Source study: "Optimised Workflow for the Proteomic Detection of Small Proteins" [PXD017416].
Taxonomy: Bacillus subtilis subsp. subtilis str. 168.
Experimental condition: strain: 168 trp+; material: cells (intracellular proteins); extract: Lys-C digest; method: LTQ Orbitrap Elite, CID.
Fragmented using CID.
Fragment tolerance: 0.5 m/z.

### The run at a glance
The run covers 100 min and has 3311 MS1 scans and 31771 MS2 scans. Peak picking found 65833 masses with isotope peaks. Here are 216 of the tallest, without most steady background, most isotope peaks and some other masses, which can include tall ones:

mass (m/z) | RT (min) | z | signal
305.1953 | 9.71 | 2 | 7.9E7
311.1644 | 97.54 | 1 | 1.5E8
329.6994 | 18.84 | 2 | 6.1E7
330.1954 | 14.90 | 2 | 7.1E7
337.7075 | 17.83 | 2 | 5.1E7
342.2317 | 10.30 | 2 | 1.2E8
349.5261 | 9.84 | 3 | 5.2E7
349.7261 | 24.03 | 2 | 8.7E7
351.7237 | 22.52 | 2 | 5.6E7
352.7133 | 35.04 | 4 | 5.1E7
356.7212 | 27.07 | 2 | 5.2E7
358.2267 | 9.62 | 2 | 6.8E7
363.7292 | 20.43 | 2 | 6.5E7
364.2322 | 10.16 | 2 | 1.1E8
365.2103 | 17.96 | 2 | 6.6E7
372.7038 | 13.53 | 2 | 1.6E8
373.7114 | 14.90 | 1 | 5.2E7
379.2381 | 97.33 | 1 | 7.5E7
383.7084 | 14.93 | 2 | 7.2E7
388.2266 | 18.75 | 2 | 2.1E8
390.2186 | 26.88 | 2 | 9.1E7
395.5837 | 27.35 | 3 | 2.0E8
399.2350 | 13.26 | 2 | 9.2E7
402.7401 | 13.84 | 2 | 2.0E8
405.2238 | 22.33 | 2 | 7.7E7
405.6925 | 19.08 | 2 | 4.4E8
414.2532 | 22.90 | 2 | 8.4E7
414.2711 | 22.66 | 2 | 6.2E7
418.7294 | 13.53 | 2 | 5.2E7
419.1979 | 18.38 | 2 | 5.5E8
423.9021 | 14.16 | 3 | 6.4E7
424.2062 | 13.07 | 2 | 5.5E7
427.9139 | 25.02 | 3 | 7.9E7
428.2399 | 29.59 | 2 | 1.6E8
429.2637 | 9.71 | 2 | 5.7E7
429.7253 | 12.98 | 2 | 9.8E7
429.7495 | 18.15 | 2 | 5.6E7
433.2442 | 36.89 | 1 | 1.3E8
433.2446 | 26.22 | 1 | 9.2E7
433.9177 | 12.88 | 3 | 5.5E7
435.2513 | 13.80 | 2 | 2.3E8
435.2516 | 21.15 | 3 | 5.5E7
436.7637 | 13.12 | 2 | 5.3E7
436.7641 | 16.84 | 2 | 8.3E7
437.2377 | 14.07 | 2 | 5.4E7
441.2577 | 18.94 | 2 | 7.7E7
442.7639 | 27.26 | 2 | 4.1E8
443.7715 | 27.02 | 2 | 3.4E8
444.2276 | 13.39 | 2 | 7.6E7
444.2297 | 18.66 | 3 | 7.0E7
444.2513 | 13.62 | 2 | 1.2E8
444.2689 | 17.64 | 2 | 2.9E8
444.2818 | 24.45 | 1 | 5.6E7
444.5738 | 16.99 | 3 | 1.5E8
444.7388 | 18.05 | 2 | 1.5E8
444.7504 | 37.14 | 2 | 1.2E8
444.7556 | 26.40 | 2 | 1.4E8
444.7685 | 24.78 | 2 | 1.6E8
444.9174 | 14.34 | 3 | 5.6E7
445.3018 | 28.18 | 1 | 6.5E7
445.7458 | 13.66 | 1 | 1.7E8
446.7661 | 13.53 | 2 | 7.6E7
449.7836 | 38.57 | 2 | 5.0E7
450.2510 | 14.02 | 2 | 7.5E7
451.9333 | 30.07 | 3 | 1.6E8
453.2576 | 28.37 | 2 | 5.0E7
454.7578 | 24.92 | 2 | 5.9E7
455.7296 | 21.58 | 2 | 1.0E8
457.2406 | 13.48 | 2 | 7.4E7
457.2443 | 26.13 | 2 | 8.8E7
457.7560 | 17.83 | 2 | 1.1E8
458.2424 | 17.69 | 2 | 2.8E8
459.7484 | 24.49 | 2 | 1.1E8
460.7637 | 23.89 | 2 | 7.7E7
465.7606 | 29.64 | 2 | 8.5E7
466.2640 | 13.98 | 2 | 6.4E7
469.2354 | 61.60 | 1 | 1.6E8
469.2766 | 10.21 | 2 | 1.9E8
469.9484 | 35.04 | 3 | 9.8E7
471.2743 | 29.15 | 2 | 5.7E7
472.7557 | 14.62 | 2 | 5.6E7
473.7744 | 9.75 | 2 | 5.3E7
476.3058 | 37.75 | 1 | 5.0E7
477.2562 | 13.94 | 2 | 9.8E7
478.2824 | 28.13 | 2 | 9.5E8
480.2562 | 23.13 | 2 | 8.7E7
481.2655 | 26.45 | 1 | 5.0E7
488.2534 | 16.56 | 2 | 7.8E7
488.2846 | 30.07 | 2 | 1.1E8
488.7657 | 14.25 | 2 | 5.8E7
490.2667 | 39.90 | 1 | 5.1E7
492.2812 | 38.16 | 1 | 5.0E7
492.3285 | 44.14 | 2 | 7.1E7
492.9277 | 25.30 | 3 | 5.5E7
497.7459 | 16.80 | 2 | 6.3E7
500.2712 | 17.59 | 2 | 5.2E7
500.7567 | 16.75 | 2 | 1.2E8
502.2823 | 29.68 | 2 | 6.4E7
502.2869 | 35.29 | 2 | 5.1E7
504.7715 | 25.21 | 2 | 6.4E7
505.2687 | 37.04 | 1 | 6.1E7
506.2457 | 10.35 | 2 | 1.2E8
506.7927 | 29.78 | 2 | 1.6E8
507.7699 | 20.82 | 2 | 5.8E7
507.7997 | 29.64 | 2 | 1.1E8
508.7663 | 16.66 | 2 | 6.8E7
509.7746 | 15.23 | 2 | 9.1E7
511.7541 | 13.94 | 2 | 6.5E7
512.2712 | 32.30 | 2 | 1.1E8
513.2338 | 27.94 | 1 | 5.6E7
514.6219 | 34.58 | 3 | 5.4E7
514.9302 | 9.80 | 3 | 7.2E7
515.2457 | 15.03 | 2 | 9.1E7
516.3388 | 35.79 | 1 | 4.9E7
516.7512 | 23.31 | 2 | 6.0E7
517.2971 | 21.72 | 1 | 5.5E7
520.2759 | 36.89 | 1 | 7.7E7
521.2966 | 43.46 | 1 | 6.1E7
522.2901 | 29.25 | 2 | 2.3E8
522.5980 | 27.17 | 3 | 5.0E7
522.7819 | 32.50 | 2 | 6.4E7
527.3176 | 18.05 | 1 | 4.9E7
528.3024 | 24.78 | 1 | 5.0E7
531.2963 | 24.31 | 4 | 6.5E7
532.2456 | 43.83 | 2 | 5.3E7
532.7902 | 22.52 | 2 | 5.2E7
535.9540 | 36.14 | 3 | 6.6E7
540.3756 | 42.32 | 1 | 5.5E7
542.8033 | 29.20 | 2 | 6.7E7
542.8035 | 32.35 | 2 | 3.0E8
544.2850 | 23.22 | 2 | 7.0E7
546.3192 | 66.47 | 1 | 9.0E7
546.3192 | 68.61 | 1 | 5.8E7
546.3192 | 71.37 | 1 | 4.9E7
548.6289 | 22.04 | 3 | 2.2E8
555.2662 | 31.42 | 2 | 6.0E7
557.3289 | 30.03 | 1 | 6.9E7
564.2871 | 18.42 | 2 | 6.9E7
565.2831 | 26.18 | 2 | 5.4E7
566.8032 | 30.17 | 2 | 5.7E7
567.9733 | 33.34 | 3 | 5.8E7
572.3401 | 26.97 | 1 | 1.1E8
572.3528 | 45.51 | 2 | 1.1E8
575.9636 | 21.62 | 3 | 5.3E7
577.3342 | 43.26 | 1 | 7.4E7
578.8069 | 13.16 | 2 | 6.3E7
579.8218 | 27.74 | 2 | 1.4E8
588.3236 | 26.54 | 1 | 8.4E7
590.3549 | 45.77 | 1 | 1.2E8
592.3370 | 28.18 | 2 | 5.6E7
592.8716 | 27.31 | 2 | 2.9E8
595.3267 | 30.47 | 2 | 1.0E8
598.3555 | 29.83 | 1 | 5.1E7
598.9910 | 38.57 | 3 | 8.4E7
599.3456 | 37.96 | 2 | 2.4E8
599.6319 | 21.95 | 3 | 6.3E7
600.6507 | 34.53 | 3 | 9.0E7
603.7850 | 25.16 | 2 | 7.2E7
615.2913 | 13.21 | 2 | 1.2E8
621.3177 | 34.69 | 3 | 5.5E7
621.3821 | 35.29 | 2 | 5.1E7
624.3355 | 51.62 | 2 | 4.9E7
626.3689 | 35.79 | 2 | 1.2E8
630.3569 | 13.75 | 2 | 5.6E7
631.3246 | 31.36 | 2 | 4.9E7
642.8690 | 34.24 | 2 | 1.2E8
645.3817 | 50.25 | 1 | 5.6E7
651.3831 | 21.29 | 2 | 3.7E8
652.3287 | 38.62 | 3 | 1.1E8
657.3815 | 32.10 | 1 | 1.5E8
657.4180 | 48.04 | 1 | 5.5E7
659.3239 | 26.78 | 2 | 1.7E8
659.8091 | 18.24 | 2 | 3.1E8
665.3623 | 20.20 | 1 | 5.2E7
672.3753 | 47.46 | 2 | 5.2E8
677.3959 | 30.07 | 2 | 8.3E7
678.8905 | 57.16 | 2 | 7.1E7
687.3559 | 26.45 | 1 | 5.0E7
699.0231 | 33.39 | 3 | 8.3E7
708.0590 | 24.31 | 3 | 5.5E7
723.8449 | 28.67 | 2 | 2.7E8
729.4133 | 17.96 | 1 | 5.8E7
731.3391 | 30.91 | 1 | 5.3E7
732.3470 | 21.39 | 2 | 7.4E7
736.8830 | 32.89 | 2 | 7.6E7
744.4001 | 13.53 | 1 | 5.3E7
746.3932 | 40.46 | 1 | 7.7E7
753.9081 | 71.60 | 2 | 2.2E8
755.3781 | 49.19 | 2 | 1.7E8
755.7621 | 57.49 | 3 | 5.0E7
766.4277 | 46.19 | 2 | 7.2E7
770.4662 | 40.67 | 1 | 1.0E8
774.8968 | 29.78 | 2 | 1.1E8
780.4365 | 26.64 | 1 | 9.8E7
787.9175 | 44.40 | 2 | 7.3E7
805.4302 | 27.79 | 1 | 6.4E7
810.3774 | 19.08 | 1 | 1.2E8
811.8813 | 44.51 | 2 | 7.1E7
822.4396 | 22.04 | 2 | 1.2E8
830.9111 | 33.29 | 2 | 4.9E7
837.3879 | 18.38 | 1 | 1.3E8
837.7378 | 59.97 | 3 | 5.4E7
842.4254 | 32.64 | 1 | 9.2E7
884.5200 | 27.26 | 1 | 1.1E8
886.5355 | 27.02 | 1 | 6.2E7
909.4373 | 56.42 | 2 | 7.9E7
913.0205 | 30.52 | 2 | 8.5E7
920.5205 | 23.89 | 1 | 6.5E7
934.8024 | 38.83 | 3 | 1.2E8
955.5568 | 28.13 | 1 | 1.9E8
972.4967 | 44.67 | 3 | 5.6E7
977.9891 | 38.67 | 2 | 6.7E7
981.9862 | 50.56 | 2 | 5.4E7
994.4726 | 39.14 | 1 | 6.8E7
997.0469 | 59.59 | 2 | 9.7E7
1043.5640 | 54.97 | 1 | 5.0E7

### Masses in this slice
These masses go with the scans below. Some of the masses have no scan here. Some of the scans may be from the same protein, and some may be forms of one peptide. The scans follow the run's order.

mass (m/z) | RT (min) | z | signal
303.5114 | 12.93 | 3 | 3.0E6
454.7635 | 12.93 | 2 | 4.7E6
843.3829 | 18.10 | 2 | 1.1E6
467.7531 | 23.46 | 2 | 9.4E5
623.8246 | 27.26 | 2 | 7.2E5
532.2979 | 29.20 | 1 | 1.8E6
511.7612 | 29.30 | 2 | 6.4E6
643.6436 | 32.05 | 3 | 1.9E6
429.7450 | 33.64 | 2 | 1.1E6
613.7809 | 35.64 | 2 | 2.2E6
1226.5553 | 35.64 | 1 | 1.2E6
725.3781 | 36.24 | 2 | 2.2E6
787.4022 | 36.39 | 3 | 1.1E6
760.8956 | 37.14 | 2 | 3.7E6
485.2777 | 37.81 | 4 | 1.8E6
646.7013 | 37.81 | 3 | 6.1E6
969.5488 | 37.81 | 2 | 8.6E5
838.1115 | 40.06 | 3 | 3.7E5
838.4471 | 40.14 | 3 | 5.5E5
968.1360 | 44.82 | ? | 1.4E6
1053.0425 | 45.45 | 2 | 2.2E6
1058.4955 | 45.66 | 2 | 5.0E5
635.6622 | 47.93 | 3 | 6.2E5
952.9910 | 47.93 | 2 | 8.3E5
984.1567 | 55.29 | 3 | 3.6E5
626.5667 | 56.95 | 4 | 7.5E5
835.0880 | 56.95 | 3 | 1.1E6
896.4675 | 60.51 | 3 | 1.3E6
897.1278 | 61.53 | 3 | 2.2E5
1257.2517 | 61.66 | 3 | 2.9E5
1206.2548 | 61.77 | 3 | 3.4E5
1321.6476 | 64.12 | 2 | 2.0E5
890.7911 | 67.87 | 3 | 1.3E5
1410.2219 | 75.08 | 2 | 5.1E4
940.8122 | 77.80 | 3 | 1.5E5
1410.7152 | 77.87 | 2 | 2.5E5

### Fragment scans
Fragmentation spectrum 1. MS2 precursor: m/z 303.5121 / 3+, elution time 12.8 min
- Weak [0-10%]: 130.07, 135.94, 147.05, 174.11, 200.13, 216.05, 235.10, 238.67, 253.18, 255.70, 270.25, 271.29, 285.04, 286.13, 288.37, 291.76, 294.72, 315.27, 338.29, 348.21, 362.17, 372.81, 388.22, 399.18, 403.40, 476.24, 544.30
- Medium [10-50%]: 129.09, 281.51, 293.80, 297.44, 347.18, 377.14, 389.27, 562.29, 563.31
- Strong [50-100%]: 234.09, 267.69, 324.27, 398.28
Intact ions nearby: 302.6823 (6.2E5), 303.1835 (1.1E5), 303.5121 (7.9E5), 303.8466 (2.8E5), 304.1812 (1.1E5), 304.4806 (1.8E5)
Assignments: {"147.05": "y1 +K", "234.09": "y2 +S", "347.18": "y3 +I", "174.11": "y3++", "255.70": "y4++ +Y", "398.28": "y6++ +RE", "270.25": "b2 +IR", "562.29": "b4 +EY", "281.51": "b4++", "338.29": "b5++ +I", "129.09": "y1-H2O", "216.05": "y2-H2O", "389.27": "y6-H2O++", "297.44": "p-H2O+++", "135.94": "Imm-Y", "563.31": "b4 13C"}
Leading candidate: IREYISK
Reliability: firm, 99%
Not ruled out: none
From: Small ribosomal subunit protein uS3 (rpsC, P21465)

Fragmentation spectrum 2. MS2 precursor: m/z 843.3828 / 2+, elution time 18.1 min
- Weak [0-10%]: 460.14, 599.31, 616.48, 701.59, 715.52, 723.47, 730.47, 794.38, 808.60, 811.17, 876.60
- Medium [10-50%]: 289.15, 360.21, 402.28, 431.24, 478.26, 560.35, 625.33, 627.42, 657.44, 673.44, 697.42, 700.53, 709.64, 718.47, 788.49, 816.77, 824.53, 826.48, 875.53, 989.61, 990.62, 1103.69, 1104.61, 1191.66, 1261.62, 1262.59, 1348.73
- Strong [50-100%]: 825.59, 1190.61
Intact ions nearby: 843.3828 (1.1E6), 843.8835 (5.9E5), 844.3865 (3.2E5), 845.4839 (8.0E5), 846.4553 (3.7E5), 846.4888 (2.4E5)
Assignments: {"289.15": "y3 +AAK", "360.21": "y4 +A", "431.24": "y5 +A", "560.35": "y6 +E", "673.44": "y7 +L", "788.49": "y8 +D", "875.53": "y9 +S", "989.61": "y10 +N", "1103.69": "y11 +N", "1190.61": "y12 +S", "1261.62": "y13 +A", "1348.73": "y14 +S", "718.47": "y15++ +S", "697.42": "b7", "478.26": "b5-H2O", "794.38": "b8-NH3", "876.60": "y9 13C", "990.62": "y10 13C", "1104.61": "y11 13C", "1191.66": "y12 13C", "1262.59": "y13 13C"}
Leading candidate: YSSSASNNSDLEAAAAK
Reliability: firm, 99%
Not ruled out: none
From: Sporulation delaying protein C (sdpC, O34344)

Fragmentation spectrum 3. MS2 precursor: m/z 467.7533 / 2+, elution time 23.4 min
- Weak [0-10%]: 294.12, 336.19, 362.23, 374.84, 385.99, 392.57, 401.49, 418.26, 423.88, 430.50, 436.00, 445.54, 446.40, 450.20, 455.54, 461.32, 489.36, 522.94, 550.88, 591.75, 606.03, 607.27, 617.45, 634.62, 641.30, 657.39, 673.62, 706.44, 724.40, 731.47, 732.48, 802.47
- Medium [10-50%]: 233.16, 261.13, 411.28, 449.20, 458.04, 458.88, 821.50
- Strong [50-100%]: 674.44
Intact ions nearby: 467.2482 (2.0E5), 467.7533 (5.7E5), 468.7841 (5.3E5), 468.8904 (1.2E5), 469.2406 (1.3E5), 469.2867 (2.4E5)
Assignments: {"489.36": "y5", "617.45": "y6 +Q", "674.44": "y7 +G", "821.50": "y8 +F", "411.28": "y8++", "261.13": "b2 +LF", "731.47": "b7", "657.39": "y7-NH3", "233.16": "a2"}
Leading candidate: LFGQGEVGK
Reliability: firm, 99%
Not ruled out: none
From: Sporulation delaying protein C (sdpC, O34344)

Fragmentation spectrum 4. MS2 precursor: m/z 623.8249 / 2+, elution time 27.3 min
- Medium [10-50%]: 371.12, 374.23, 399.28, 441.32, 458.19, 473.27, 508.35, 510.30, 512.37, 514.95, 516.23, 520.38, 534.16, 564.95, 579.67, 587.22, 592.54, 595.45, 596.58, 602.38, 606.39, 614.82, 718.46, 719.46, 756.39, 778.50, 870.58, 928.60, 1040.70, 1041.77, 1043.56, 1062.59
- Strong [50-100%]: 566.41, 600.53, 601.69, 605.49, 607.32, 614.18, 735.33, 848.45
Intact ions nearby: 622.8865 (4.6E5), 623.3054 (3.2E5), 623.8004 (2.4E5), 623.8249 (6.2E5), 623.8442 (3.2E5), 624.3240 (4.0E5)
Assignments: {"520.38": "y5", "607.32": "y6 +S", "735.33": "y7 +Q", "848.45": "y8 +I", "1062.59": "y10 +DV", "399.28": "b4", "512.37": "b5 +I", "614.82": "p-H2O++"}
Leading candidate: LADVIQSGGM[+57.0215]AK
Reliability: speculative, 30%
Not ruled out: LADVIQSGGMAK[+57.0215] - speculative, 5%; anything else - fair, 65%
Positional isomers that this scan does not fully resolve.
From: Probable ribosome maturation protein RlbA (rlbA, P05650), if the peptide is right

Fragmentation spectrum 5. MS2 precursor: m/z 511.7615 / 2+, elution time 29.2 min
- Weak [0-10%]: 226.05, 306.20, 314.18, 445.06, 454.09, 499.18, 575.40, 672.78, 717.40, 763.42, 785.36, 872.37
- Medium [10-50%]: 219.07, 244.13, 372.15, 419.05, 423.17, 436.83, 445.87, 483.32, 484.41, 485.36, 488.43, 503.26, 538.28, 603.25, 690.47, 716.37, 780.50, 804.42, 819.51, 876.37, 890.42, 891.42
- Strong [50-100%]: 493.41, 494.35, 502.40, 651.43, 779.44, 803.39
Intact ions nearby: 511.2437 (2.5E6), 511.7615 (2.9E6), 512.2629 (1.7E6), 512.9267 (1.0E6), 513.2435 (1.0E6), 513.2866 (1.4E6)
Assignments: {"423.17": "y3 +YLK", "538.28": "y4 +D", "651.43": "y5 +I", "779.44": "y6 +Q", "244.13": "b2 +DQ", "372.15": "b3 +Q", "763.42": "b6 +IDY", "876.37": "b7 +L", "890.42": "y7-NH3", "226.05": "b2-H2O", "502.40": "p-H2O++", "780.50": "y6 13C", "891.42": "y7-NH3 13C"}
Leading candidate: DQQIDYLK
Reliability: firm, 99%
Not ruled out: none
From: Uncharacterized protein YfjT (yfjT, O35041)

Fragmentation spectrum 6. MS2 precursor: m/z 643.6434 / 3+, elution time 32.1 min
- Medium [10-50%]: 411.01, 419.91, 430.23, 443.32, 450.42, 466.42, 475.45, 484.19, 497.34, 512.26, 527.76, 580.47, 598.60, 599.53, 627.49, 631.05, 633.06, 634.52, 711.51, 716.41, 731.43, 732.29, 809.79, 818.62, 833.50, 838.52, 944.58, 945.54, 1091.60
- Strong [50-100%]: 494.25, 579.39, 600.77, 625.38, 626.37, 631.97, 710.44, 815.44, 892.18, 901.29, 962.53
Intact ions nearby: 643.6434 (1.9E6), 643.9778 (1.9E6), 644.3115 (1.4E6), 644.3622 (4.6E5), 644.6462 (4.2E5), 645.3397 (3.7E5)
Assignments: {"450.42": "y3 +RFK", "579.39": "y4 +E", "710.44": "y5 +M", "838.52": "y6 +Q", "419.91": "y6++", "484.19": "y7++ +E", "598.60": "y9++ +VE", "833.50": "b7", "962.53": "b8 +E", "1091.60": "b9 +E", "818.62": "b13++", "892.18": "b14++ +F", "475.45": "y7-H2O++", "716.41": "b6-H2O", "580.47": "y4 13C", "711.51": "y5 13C"}
Leading candidate: EFERATVEEQMERFK
Reliability: firm, 99%
Not ruled out: none
From: Surfactin synthase subunit 2 (srfAB, Q04747)

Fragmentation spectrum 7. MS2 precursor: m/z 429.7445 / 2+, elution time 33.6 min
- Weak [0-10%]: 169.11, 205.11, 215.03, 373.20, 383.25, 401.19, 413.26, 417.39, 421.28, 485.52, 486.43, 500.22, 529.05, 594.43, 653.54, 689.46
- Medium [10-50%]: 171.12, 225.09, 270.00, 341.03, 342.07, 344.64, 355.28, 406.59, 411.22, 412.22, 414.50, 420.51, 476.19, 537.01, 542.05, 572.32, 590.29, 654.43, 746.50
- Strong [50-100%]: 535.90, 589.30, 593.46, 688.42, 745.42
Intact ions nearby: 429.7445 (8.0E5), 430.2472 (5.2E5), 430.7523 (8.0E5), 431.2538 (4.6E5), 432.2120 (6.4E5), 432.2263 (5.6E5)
Assignments: {"205.11": "y1 +W", "476.19": "y3 +RD", "589.30": "y4 +I", "688.42": "y5 +V", "344.64": "y5++", "745.42": "y6 +G", "373.20": "y6++", "171.12": "b2 +IG", "383.25": "b4 +VI", "654.43": "b6 +RD", "572.32": "y4-NH3", "355.28": "a4", "420.51": "p-H2O++", "590.29": "y4 13C", "689.46": "y5 13C", "746.50": "y6 13C"}
Leading candidate: IGVIRDW
Reliability: firm, 99%
Not ruled out: none
From: Small ribosomal subunit protein uS3 (rpsC, P21465)

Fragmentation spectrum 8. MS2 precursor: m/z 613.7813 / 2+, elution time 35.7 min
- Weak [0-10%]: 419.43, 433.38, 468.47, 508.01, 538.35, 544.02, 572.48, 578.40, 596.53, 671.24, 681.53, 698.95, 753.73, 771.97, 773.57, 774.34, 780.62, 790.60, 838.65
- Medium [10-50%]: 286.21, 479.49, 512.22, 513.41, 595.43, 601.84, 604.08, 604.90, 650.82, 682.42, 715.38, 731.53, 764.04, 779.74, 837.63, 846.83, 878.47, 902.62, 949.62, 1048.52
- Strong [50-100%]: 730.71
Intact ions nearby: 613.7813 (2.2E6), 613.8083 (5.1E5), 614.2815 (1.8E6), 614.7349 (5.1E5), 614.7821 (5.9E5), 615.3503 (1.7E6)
Assignments: {"512.22": "y4", "682.42": "y6 +GL", "715.38": "b7", "878.47": "b8 +Y", "1048.52": "b10 +AV"}
Leading candidate: VTPSC[+57.0215]GLYAVC[+57.0215]
Reliability: firm, 99%
Not ruled out: none
From: Sporulation delaying protein C (sdpC, O34344)

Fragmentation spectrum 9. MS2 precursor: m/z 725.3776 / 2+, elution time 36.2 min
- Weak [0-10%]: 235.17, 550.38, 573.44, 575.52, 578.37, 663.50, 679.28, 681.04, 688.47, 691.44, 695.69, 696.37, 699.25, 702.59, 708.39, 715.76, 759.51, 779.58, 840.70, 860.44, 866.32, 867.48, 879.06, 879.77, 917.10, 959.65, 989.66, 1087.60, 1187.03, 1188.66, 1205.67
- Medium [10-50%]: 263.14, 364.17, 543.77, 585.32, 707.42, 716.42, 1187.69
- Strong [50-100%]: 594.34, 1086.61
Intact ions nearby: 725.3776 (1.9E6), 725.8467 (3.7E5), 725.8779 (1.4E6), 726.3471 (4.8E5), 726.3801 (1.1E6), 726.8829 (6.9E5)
Assignments: {"573.44": "y5", "688.47": "y6 +D", "759.51": "y7 +A", "860.44": "y8 +T", "989.66": "y9 +E", "1086.61": "y10 +P", "543.77": "y10++", "1187.69": "y11 +T", "594.34": "y11++", "263.14": "b2 +YV", "364.17": "b3 +T", "691.44": "b6 +PET", "585.32": "y11-H2O++", "235.17": "a2", "716.42": "p-H2O++", "1087.60": "y10 13C", "1188.66": "y11 13C"}
Leading candidate: YVTPETADIEALK
Reliability: firm, 99%
Not ruled out: none
From: Surfactin synthase subunit 2 (srfAB, Q04747)

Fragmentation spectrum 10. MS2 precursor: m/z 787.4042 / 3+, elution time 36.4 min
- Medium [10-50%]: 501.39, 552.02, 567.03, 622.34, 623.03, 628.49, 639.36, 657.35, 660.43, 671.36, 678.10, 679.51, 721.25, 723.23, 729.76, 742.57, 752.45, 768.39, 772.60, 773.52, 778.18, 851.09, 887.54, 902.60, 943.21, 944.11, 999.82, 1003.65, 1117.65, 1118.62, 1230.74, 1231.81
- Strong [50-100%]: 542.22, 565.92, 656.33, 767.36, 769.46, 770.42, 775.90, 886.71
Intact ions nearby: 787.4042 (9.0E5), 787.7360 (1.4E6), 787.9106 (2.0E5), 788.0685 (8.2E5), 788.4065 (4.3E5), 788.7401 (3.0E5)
Assignments: {"660.43": "y6", "902.60": "y8 +EI", "1003.65": "y9 +T", "1117.65": "y10 +N", "1230.74": "y11 +L", "767.36": "b6", "501.39": "b8++ +PH", "622.34": "b10++ +EL", "679.51": "b11++ +N", "851.09": "b14++ +TEI", "886.71": "b15++ +A", "943.21": "b16++ +L", "999.82": "b17++ +L", "565.92": "b9++ or y15+++", "768.39": "b6 13C", "1118.62": "y10 13C", "1231.81": "y11 13C"}
Leading candidate: RYSQMTPHELNTEIALLSEK
Reliability: firm, 99%
Not ruled out: none
From: Uncharacterized protein YfhH (yfhH, O31576)

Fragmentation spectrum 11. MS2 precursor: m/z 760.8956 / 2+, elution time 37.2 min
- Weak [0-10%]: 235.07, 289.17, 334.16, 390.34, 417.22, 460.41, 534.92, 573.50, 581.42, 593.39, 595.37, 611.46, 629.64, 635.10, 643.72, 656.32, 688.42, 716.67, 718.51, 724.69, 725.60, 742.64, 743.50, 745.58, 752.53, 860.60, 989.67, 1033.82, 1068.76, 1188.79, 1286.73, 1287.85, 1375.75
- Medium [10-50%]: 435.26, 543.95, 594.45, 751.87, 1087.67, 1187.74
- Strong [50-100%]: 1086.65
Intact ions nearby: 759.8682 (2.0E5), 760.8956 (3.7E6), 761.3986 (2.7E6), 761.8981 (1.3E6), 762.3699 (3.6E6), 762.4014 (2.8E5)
Compared with scan 9, the neutral mass is about 71.04 Da heavier. Recurring here: scan 9's y5, y6, y8, y9, y10, y10++, y11 and y11++. Moved by the same mass: scan 9's b2 to 334.16 (b3 here), b3 to 435.26 (b4 here).
Assignments: {"460.41": "y4", "573.50": "y5 +I", "688.42": "y6 +D", "860.60": "y8 +TA", "989.67": "y9 +E", "1086.65": "y10 +P", "543.95": "y10++", "1187.74": "y11 +T", "594.45": "y11++", "1286.73": "y12 +V", "725.60": "y13++ +Y", "235.07": "b2 +AY", "334.16": "b3 +V", "435.26": "b4 +T", "534.92": "y10-H2O++", "417.22": "b4-H2O", "751.87": "p-H2O++", "1087.67": "y10 13C", "1188.79": "y11 13C", "1287.85": "y12 13C"}
Leading candidate: AYVTPETADIEALK
Reliability: firm, 99%
Not ruled out: none
From: Surfactin synthase subunit 2 (srfAB, Q04747)

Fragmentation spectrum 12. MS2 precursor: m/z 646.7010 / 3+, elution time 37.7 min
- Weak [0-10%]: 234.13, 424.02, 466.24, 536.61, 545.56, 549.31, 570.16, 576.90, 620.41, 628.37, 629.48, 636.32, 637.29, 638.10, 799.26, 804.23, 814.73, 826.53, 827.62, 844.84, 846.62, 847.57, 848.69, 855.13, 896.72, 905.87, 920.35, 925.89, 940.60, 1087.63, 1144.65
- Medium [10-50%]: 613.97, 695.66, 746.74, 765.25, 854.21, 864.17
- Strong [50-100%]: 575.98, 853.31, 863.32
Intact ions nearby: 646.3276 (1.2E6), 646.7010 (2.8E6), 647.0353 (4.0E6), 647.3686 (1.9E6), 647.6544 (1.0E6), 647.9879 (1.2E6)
Assignments: {"234.13": "y2 +SK", "549.31": "y4 +WE", "545.56": "y9++", "765.25": "y13++", "814.73": "y14++ +V", "863.32": "y15++ +P", "575.98": "y15+++", "920.35": "y16++ +N", "613.97": "y16+++", "695.66": "b13++", "853.31": "b15++ +WE", "896.72": "b16++ +S"}
Leading candidate: VNPVGLRIGVIRDWESK
Reliability: firm, 99%
Not ruled out: none
From: Small ribosomal subunit protein uS3 (rpsC, P21465)

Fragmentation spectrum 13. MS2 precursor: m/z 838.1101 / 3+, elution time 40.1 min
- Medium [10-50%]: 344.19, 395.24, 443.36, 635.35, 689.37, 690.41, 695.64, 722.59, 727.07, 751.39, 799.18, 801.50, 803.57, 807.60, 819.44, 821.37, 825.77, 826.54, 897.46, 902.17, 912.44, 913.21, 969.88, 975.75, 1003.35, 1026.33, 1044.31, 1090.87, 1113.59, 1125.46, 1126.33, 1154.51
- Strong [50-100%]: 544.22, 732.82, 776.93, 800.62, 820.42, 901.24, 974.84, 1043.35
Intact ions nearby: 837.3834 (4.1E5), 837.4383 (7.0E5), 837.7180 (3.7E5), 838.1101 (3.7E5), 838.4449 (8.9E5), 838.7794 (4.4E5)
Assignments: {"689.37": "y6", "751.39": "y13++", "901.24": "y16++ +SLV", "974.84": "y17++ +F", "1043.35": "y18++ +H", "776.93": "y20+++ +DQ", "969.88": "b17++", "1026.33": "b18++ +I", "1090.87": "b19++ +E", "800.62": "y21+++ or y14++", "912.44": "b8 or b16++", "690.41": "y6 13C"}
Leading candidate: LADQHFSLVINSRNLDNIESVK
Reliability: good, 90%
Not ruled out: none
From: NADPH-dependent reductase BacG (bacG, P39644)

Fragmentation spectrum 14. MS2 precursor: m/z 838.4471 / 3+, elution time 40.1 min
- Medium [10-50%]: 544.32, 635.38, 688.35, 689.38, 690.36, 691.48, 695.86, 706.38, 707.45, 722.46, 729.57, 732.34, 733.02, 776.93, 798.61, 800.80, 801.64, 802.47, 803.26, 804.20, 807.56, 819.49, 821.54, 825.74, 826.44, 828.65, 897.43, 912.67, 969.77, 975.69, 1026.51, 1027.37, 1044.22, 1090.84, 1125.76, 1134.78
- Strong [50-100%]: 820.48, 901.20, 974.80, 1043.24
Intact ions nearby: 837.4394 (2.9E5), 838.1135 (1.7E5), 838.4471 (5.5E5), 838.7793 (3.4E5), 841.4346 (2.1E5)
Assignments: {"689.38": "y6", "901.20": "y16++", "974.80": "y17++ +F", "1043.24": "y18++ +H", "695.86": "y18+++", "776.93": "y20+++ +DQ", "798.61": "b14++", "912.67": "b16++ +LD", "969.77": "b17++ +N", "1026.51": "b18++ +I", "1090.84": "b19++ +E", "800.80": "y14++ or y21+++"}
Leading candidate: LADQHFSLVINSRNLDNIESVK isolated at M+1
Reliability: good, 85%
Not ruled out: anything else - speculative, 15%
From: NADPH-dependent reductase BacG (bacG, P39644)

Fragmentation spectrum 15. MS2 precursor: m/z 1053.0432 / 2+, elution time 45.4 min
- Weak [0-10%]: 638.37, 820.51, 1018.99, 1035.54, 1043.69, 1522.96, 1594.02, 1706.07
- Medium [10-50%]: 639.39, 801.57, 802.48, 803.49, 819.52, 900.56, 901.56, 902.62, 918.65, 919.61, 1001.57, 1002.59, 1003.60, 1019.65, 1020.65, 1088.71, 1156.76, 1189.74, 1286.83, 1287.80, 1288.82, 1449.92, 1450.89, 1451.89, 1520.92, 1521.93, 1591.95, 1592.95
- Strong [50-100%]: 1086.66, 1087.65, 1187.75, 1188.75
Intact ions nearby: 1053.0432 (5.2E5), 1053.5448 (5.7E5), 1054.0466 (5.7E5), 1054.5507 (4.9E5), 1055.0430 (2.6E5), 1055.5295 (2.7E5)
Against scan 11, this peptide measures about 584.30 Da heavier. Recurring here: that scan's y10, y11 and y12. Moved by the same mass: scan 11's b2 to 819.52 (b9 here), b3 to 918.65 (b10 here), b4 to 1019.65 (b11 here).
Assignments: {"1086.66": "y10", "1187.75": "y11 +T", "1286.83": "y12 +V", "1449.92": "y13 +Y", "1520.92": "y14 +A", "1591.95": "y15 +A", "819.52": "b9", "918.65": "b10 +V", "1019.65": "b11 +T", "638.37": "b8-H2O", "639.39": "b8-NH3", "801.57": "b9-H2O", "802.48": "b9-NH3", "900.56": "b10-H2O", "901.56": "b10-NH3", "1001.57": "b11-H2O", "1002.59": "b11-NH3", "803.49": "b9-NH3 13C", "902.62": "b10-NH3 13C", "919.61": "b10 13C", "1003.60": "b11-NH3 13C", "1087.65": "y10 13C", "1188.75": "y11 13C", "1287.80": "y12 13C"}
Leading candidate: GGNTAIAAYVTPETADIEALK
Reliability: good, 90%
Not ruled out: none
From: Surfactin synthase subunit 2 (srfAB, Q04747)

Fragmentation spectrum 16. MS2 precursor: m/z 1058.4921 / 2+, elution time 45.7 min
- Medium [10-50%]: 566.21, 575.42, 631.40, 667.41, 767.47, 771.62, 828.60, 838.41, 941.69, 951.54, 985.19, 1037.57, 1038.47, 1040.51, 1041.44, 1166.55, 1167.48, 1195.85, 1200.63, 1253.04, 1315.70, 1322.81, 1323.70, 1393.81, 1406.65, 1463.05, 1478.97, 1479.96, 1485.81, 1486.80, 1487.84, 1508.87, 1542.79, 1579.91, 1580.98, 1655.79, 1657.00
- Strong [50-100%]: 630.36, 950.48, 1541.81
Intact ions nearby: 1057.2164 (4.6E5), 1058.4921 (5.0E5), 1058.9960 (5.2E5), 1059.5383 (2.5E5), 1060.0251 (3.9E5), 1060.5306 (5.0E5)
Assignments: {"667.41": "y5", "950.48": "y8 +PGE", "1037.57": "y9 +S", "1200.63": "y10 +Y", "1315.70": "y11 +D", "1541.81": "y13 +PE", "771.62": "y13++", "1655.79": "y14 +N", "828.60": "y14++", "941.69": "y16++ +LL", "575.42": "b5", "1166.55": "b10", "985.19": "b17++", "951.54": "y8 13C", "1038.47": "y9 13C", "1167.48": "b10 13C", "1542.79": "y13 13C"}
Leading candidate: AYLLNPEDYSPGETYRVE
Reliability: firm, 99%
Not ruled out: none
From: Uncharacterized protein YfhH (yfhH, O31576)

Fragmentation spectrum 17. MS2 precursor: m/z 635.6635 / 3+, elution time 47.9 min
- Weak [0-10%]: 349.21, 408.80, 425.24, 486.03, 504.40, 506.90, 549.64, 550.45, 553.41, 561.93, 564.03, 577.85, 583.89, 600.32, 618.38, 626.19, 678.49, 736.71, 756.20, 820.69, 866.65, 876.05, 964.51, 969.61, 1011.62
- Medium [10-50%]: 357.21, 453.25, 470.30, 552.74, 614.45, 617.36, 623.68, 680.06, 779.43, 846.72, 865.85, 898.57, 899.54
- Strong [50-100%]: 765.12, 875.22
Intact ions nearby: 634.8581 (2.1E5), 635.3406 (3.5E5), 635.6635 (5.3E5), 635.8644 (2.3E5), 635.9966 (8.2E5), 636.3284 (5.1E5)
Assignments: {"678.49": "y6", "779.43": "y7 +T", "623.68": "y10++ +RYF", "680.06": "y11++ +L", "736.71": "y12++ +I", "846.72": "y14++ +YG", "875.22": "y15++ +G", "408.80": "b8++", "564.03": "b10++ +YF", "349.21": "a4", "614.45": "b11++ or y10-H2O++", "765.12": "y13++ or b14++"}
Leading candidate: GVGYGILRYFTETAETK
Reliability: firm, 99%
Not ruled out: none
From: Surfactin synthase subunit 2 (srfAB, Q04747)

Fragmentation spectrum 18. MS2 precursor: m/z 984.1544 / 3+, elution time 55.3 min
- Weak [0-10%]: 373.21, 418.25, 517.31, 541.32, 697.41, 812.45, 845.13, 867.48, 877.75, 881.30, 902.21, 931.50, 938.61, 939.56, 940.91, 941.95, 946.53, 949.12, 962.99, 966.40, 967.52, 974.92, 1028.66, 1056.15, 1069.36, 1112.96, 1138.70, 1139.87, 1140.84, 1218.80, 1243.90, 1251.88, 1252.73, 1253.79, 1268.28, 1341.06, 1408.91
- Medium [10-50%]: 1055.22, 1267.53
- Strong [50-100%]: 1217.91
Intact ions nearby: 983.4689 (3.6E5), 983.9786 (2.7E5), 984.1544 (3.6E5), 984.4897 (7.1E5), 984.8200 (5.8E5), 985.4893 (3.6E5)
Assignments: {"697.41": "y12++", "949.12": "y16++", "1055.22": "y18++ +PD", "1112.96": "y19++ +D", "1217.91": "y21++ +PI", "812.45": "y21+++", "1267.53": "y22++ +V", "1341.06": "y23++ +F", "418.25": "b5", "517.31": "b6 +V"}
Leading candidate: AGAAFVPIDPDYPDQRIEYILQ[+0.9840]DSGAK
Reliability: tentative, 45%
Not ruled out: AGAAFVPIDPDYPDQ[+0.9840]RIEYILQDSGAK - speculative, 20%; AGAAFVPIDPDYPDQR[+0.9840]IEYILQDSGAK - speculative, 10%; anything else - speculative, 25%
Positional isomers that this scan does not fully resolve.
From: Surfactin synthase subunit 2 (srfAB, Q04747) (or a close relative), if the peptide is right

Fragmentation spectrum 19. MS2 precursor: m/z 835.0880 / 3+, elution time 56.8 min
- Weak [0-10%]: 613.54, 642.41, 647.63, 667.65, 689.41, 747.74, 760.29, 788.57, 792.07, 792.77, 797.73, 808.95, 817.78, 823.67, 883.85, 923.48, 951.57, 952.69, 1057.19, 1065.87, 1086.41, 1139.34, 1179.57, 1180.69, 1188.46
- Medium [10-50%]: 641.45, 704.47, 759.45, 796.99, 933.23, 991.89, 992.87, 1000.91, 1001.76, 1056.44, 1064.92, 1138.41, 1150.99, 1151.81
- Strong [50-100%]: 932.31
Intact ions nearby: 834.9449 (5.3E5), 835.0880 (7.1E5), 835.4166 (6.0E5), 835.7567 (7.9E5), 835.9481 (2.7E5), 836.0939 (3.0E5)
Assignments: {"689.41": "y6", "788.57": "y7 +V", "951.57": "y8 +Y", "1180.69": "y10 +TQ", "647.63": "y11++ +L", "932.31": "y16++", "1000.91": "y17++ +H", "667.65": "y17+++", "1064.92": "y18++ +Q", "1138.41": "y19++ +F", "759.45": "y19+++", "796.99": "y20+++ +L", "641.45": "b5", "952.69": "b8 +PTI", "1086.41": "b18++", "1150.99": "b19++ +E", "642.41": "b5 13C"}
Leading candidate: DLFQHPTIEELTQYVERAEGK
Reliability: firm, 99%
Not ruled out: none
From: Surfactin synthase subunit 2 (srfAB, Q04747) (or a close relative)

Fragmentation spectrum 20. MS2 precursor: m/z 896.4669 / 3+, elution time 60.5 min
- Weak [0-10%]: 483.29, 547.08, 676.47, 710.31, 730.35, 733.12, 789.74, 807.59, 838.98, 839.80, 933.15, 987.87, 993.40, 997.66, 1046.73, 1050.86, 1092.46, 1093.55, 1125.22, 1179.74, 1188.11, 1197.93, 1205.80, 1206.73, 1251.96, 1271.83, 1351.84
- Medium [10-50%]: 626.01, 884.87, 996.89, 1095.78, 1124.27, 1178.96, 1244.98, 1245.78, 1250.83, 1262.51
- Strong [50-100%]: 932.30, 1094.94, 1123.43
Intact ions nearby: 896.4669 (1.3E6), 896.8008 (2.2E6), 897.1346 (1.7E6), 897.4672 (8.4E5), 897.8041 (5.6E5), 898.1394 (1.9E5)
Assignments: {"1250.83": "y9", "626.01": "y9++", "1351.84": "y10 +T", "676.47": "y10++", "733.12": "y11++ +L", "789.74": "y12++ +I", "838.98": "y13++ +V", "932.30": "y15++ +GE", "996.89": "y16++ +E", "1094.94": "y18++ +PV", "730.35": "y18+++", "1123.43": "y19++ +G", "1244.98": "y21++ +DQ", "1206.73": "b21++", "1178.96": "y20-NH3++", "993.40": "b10-H2O", "1092.46": "b11-H2O", "710.31": "b14-H2O++", "1262.51": "b22-H2O++ or b22-NH3++", "1251.96": "y9 13C"}
Leading candidate: QADQGPVEGEVILTPIQRWFFEK
Reliability: firm, 99%
Not ruled out: none
From: Surfactin synthase subunit 2 (srfAB, Q04747) (or a close relative)

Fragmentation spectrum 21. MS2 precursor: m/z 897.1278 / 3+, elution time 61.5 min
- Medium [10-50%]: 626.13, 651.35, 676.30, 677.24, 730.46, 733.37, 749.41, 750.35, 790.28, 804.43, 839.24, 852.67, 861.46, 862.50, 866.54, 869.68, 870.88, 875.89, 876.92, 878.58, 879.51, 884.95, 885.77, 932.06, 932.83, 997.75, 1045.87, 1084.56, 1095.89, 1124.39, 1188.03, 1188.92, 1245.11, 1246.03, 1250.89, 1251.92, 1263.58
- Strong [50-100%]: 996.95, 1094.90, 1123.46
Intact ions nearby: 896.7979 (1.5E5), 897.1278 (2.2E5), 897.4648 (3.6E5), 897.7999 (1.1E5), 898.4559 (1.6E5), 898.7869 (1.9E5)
Assignments: {"733.37": "y11++", "790.28": "y12++ +I", "932.83": "y15++ +GEV", "996.95": "y16++ +E", "1094.90": "y18++ +PV", "1123.46": "y19++ +G", "1188.03": "y20++ +Q", "1245.11": "y21++ +D"}
Leading candidate: QADQGPVEGEVILTPIQ[+0.9840]RWFFEK isolated at M+1
Reliability: fair, 75%
Not ruled out: QADQ[+0.9840]GPVEGEVILTPIQRWFFEK isolated at M+1 - speculative, 15%
From: Surfactin synthase subunit 2 (srfAB, Q04747) (or a close relative)

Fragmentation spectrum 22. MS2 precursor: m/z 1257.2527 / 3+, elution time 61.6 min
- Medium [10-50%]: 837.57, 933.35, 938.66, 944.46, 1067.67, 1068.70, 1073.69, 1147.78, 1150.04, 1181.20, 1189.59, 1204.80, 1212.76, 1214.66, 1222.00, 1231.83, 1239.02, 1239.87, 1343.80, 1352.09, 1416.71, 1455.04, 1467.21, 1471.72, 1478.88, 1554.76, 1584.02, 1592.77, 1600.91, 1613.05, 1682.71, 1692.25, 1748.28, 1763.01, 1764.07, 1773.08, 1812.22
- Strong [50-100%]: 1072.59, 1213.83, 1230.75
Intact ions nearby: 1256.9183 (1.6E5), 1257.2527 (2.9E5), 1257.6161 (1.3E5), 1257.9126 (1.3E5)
Assignments: {"837.57": "y7", "938.66": "y8 +T", "1067.67": "y9 +E", "1230.75": "y10 +Y", "1343.80": "y11 +L", "1471.72": "y12 +Q", "1600.91": "y13 +E", "1773.08": "y15 +TA", "1150.04": "b21++", "1352.09": "b24++ +QLY", "1416.71": "b25++ +E", "1467.21": "b26++ +T", "1613.05": "b28++ +YQ", "1748.28": "b31++ +SAI", "1812.22": "b32++ +Q", "1212.76": "y10-H2O or b11", "1068.70": "y9 13C", "1231.83": "y10 13C"}
Leading candidate: N[+0.9840]DPYALHVN[+0.9840]GEIDDVDDITAEQLYETYQSAIQK
Reliability: fair, 80%
Not ruled out: NDPYALHVN[+0.9840]GEIDDVDDITAEQLYETYQSAIQK isolated at M+1 - speculative, 5%
From: Probable inactive metalloprotease YmfF (ymfF, O31764)

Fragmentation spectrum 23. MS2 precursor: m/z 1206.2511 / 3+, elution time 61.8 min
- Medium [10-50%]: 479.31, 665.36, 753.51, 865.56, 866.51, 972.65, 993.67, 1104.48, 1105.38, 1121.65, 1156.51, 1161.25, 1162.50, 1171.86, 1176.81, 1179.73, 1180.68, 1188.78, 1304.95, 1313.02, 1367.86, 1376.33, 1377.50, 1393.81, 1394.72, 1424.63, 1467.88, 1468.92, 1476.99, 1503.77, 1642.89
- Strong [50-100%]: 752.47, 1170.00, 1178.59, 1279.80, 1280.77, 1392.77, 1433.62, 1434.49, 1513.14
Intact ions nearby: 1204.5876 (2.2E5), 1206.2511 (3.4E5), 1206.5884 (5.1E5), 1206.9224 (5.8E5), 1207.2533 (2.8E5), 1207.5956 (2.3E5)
Assignments: {"479.31": "y5", "665.36": "y7 +AD", "752.47": "y8 +S", "865.56": "y9 +I", "993.67": "y10 +Q", "1121.65": "y11 +Q", "1178.59": "y12 +G", "1279.80": "y13 +T", "1392.77": "y14 +I", "1642.89": "y16 +SY", "972.65": "b10", "1170.00": "b23++", "1313.02": "b26++ +TGQ", "1433.62": "b28++ +QI", "1476.99": "b29++ +S", "1367.86": "b27-H2O++", "1467.88": "b29-H2O++", "753.51": "y8 13C", "866.51": "y9 13C", "1179.73": "y12 13C", "1280.77": "y13 13C", "1393.81": "y14 13C"}
Leading candidate: RVGSAEETAALAAFLASEEASYITGQQISADGGSMK
Reliability: good, 90%
Not ruled out: none
From: NADPH-dependent reductase BacG (bacG, P39644)

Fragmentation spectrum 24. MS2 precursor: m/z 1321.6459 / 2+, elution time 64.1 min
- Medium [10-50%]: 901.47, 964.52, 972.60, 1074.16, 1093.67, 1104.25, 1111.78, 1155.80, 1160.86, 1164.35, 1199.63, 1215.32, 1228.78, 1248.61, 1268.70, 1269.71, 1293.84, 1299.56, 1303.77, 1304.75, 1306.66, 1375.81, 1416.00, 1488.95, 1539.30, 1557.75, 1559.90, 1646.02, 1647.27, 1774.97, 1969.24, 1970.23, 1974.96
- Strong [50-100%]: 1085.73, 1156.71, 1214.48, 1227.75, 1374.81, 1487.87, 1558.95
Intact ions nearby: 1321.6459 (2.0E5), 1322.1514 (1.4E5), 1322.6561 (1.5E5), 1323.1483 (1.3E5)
Assignments: {"1155.80": "y11", "1268.70": "y12 +L", "1557.75": "y15 +AAF", "901.47": "b9", "972.60": "b10 +A", "1085.73": "b11 +L", "1156.71": "b12 +A", "1227.75": "b13 +A", "1374.81": "b14 +F", "1487.87": "b15 +L", "1558.95": "b16 +A", "1646.02": "b17 +S", "1774.97": "b18 +E", "1974.96": "b20 +EA", "1228.78": "b13 13C", "1269.71": "y12 13C", "1375.81": "b14 13C", "1488.95": "b15 13C", "1559.90": "b16 13C"}
Leading candidate: RVGSAEETAALAAFLASEEASYITGQ
Reliability: good, 90%
Not ruled out: none
From: NADPH-dependent reductase BacG (bacG, P39644)

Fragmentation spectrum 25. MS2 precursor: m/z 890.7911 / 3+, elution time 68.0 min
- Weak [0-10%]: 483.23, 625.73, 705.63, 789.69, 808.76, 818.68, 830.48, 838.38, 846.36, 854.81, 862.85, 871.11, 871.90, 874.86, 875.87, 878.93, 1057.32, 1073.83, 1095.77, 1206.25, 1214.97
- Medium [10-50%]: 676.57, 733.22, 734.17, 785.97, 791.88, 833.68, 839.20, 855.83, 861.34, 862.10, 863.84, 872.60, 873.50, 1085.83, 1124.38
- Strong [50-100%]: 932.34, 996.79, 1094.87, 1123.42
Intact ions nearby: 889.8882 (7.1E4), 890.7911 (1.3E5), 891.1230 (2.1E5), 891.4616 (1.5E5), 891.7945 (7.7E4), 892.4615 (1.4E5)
Relative to scan 20, this peptide measures about 17.03 Da lighter. Shared peaks include that scan's y10++, y11++, y12++, y13++, y15++, y16++, y18++ and y19++.
Assignments: {"625.73": "y9++", "676.57": "y10++ +T", "733.22": "y11++ +L", "789.69": "y12++ +I", "839.20": "y13++ +V", "932.34": "y15++ +GE", "996.79": "y16++ +E", "1094.87": "y18++ +PV", "1123.42": "y19++ +G", "791.88": "y20+++ +Q", "483.23": "b5", "1085.83": "y18-H2O++", "871.11": "b17-H2O++"}
Leading candidate: [-17.0265]-QADQGPVEGEVILTPIQRWFFEK
Reliability: good, 90%
Not ruled out: none
From: Surfactin synthase subunit 2 (srfAB, Q04747) (or a close relative)

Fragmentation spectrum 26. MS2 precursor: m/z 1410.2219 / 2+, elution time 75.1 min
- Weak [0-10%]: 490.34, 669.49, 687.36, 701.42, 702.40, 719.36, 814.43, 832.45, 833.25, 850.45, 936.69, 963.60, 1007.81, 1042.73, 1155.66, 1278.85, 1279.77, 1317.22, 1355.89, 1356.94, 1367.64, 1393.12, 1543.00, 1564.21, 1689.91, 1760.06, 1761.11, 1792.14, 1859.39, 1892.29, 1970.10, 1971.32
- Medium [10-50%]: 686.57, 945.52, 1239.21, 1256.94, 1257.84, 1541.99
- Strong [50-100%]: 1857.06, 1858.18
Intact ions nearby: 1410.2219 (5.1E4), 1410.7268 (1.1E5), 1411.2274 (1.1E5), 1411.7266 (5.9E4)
Assignments: {"490.34": "y5", "686.57": "y7 +PV", "1042.73": "y10 +NEL", "1155.66": "y11 +L", "1256.94": "y12 +T", "1355.89": "y13 +V", "1541.99": "y14 +W", "1857.06": "y17 +PAF", "1970.10": "y18 +I", "719.36": "b6", "850.45": "b7 +M", "963.60": "b8 +I", "1278.85": "b11 +PAF", "701.42": "b6-H2O", "832.45": "b7-H2O", "945.52": "b8-H2O", "1356.94": "y13 13C", "1543.00": "y14 13C", "1858.18": "y17 13C"}
Leading candidate: ETLPDYMIPAFWVTLNELPVTANGK
Reliability: firm, 99%
Not ruled out: none
From: Surfactin synthase subunit 2 (srfAB, Q04747) (or a close relative)

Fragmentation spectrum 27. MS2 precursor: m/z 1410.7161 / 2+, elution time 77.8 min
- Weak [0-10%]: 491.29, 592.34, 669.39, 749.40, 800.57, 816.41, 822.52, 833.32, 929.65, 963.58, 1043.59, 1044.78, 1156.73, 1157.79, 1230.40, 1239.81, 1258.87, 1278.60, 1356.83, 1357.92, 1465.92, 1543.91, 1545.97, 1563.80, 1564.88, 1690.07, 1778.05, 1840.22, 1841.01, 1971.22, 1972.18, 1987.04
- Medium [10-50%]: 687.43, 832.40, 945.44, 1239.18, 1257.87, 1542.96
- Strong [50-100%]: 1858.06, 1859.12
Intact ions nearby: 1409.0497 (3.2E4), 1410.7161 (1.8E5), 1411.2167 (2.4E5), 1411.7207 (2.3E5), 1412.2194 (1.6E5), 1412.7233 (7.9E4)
Assignments: {"491.29": "y5", "687.43": "y7 +PV", "800.57": "y8 +L", "929.65": "y9 +E", "1156.73": "y11 +LN", "1257.87": "y12 +T", "1356.83": "y13 +V", "1542.96": "y14 +W", "1690.07": "y15 +F", "1858.06": "y17 +PA", "1971.22": "y18 +I", "1239.18": "y22++", "963.58": "b8", "1278.60": "b11 +PAF", "1563.80": "b13 +WV", "1778.05": "b15 +TL", "669.39": "y7-H2O", "1239.81": "y12-H2O", "1840.22": "y17-H2O", "1230.40": "y22-H2O++", "832.40": "b7-H2O", "945.44": "b8-H2O", "1545.97": "b13-H2O", "822.52": "a7", "833.32": "b7-H2O 13C", "1258.87": "y12 13C", "1357.92": "y13 13C", "1543.91": "y14 13C", "1564.88": "b13 13C", "1859.12": "y17 13C", "1972.18": "y18 13C"}
Leading candidate: ETLPDYMIPAFWVTLNELPVTAN[+0.9840]GK
Reliability: good, 90%
Not ruled out: none
From: Surfactin synthase subunit 2 (srfAB, Q04747) (or a close relative)

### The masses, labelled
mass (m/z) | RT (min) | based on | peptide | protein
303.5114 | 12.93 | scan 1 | IREYISK | rpsC
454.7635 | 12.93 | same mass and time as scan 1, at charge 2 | IREYISK | rpsC
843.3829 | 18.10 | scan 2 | YSSSASNNSDLEAAAAK | sdpC
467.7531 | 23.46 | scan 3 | LFGQGEVGK | sdpC
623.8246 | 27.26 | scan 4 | LADVIQSGGM[+57.0215]AK (only a guess) | rlbA, if the peptide is right
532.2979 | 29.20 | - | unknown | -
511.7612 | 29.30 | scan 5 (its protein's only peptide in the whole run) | DQQIDYLK | yfjT (rests on one peptide)
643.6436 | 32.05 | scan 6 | EFERATVEEQMERFK | srfAB
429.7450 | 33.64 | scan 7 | IGVIRDW | rpsC
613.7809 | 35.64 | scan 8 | VTPSC[+57.0215]GLYAVC[+57.0215] | sdpC
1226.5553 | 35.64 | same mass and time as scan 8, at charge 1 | VTPSC[+57.0215]GLYAVC[+57.0215] | sdpC
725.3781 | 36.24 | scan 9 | YVTPETADIEALK | srfAB
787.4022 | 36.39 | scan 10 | RYSQMTPHELNTEIALLSEK | yfhH
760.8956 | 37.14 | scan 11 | AYVTPETADIEALK | srfAB
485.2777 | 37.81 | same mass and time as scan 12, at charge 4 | VNPVGLRIGVIRDWESK | rpsC
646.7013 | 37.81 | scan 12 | VNPVGLRIGVIRDWESK | rpsC
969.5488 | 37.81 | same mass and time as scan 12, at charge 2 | VNPVGLRIGVIRDWESK | rpsC
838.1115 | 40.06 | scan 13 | LADQHFSLVINSRNLDNIESVK | bacG
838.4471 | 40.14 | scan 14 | LADQHFSLVINSRNLDNIESVK isolated at M+1 | bacG
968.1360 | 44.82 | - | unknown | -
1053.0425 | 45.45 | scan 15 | GGNTAIAAYVTPETADIEALK | srfAB
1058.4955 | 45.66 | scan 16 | AYLLNPEDYSPGETYRVE | yfhH
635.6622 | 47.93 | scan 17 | GVGYGILRYFTETAETK | srfAB
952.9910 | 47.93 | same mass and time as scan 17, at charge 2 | GVGYGILRYFTETAETK | srfAB
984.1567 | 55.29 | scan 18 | AGAAFVPIDPDYPDQRIEYILQ[+0.9840]DSGAK (only a guess) | srfAB (or a close relative), if the peptide is right
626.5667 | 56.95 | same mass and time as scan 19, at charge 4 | DLFQHPTIEELTQYVERAEGK | srfAB (or a close relative)
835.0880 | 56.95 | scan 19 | DLFQHPTIEELTQYVERAEGK | srfAB (or a close relative)
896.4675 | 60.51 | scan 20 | QADQGPVEGEVILTPIQRWFFEK | srfAB (or a close relative)
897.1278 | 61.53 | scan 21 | QADQGPVEGEVILTPIQ[+0.9840]RWFFEK isolated at M+1 (uncertain) | srfAB (or a close relative)
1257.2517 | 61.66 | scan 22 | N[+0.9840]DPYALHVN[+0.9840]GEIDDVDDITAEQLYETYQSAIQK (modification uncertain) | ymfF
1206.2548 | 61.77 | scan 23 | RVGSAEETAALAAFLASEEASYITGQQISADGGSMK | bacG
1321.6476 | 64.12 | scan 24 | RVGSAEETAALAAFLASEEASYITGQ | bacG
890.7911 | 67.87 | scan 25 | [-17.0265]-QADQGPVEGEVILTPIQRWFFEK | srfAB (or a close relative)
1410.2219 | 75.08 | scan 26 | ETLPDYMIPAFWVTLNELPVTANGK | srfAB (or a close relative)
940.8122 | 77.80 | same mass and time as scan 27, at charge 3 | ETLPDYMIPAFWVTLNELPVTAN[+0.9840]GK | srfAB (or a close relative)
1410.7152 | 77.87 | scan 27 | ETLPDYMIPAFWVTLNELPVTAN[+0.9840]GK | srfAB (or a close relative)

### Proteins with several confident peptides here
- Scans 1, 7 and 12: 3 peptides of Small ribosomal subunit protein uS3 (rpsC, P21465). These scans cover residues 5-21 and 38-44 of its 218 residues.
- Scans 2, 3 and 8: 3 peptides of Sporulation delaying protein C (sdpC, O34344). These scans cover residues 48-56, 137-147 and 180-196 of its 203 residues.
- Scans 6, 9, 11, 15, 17, 19, 20, 21, 25, 26 and 27: 8 peptides of Surfactin synthase subunit 2 (srfAB, Q04747). These scans cover residues 2965-2985, 2990-3014, 3090-3133, 3443-3459 and 3524-3538 of its 3583 residues. 3 of the peptides could also come from a close relative. Scan 18 may belong here too.
- Scans 10 and 16: 2 peptides of Uncharacterized protein YfhH (yfhH, O31576). These scans cover residues 4-23 and 48-65 of its 104 residues.
- Scans 13, 14, 23 and 24: 3 peptides of NADPH-dependent reductase BacG (bacG, P39644). These scans cover residues 23-44 and 222-257 of its 259 residues.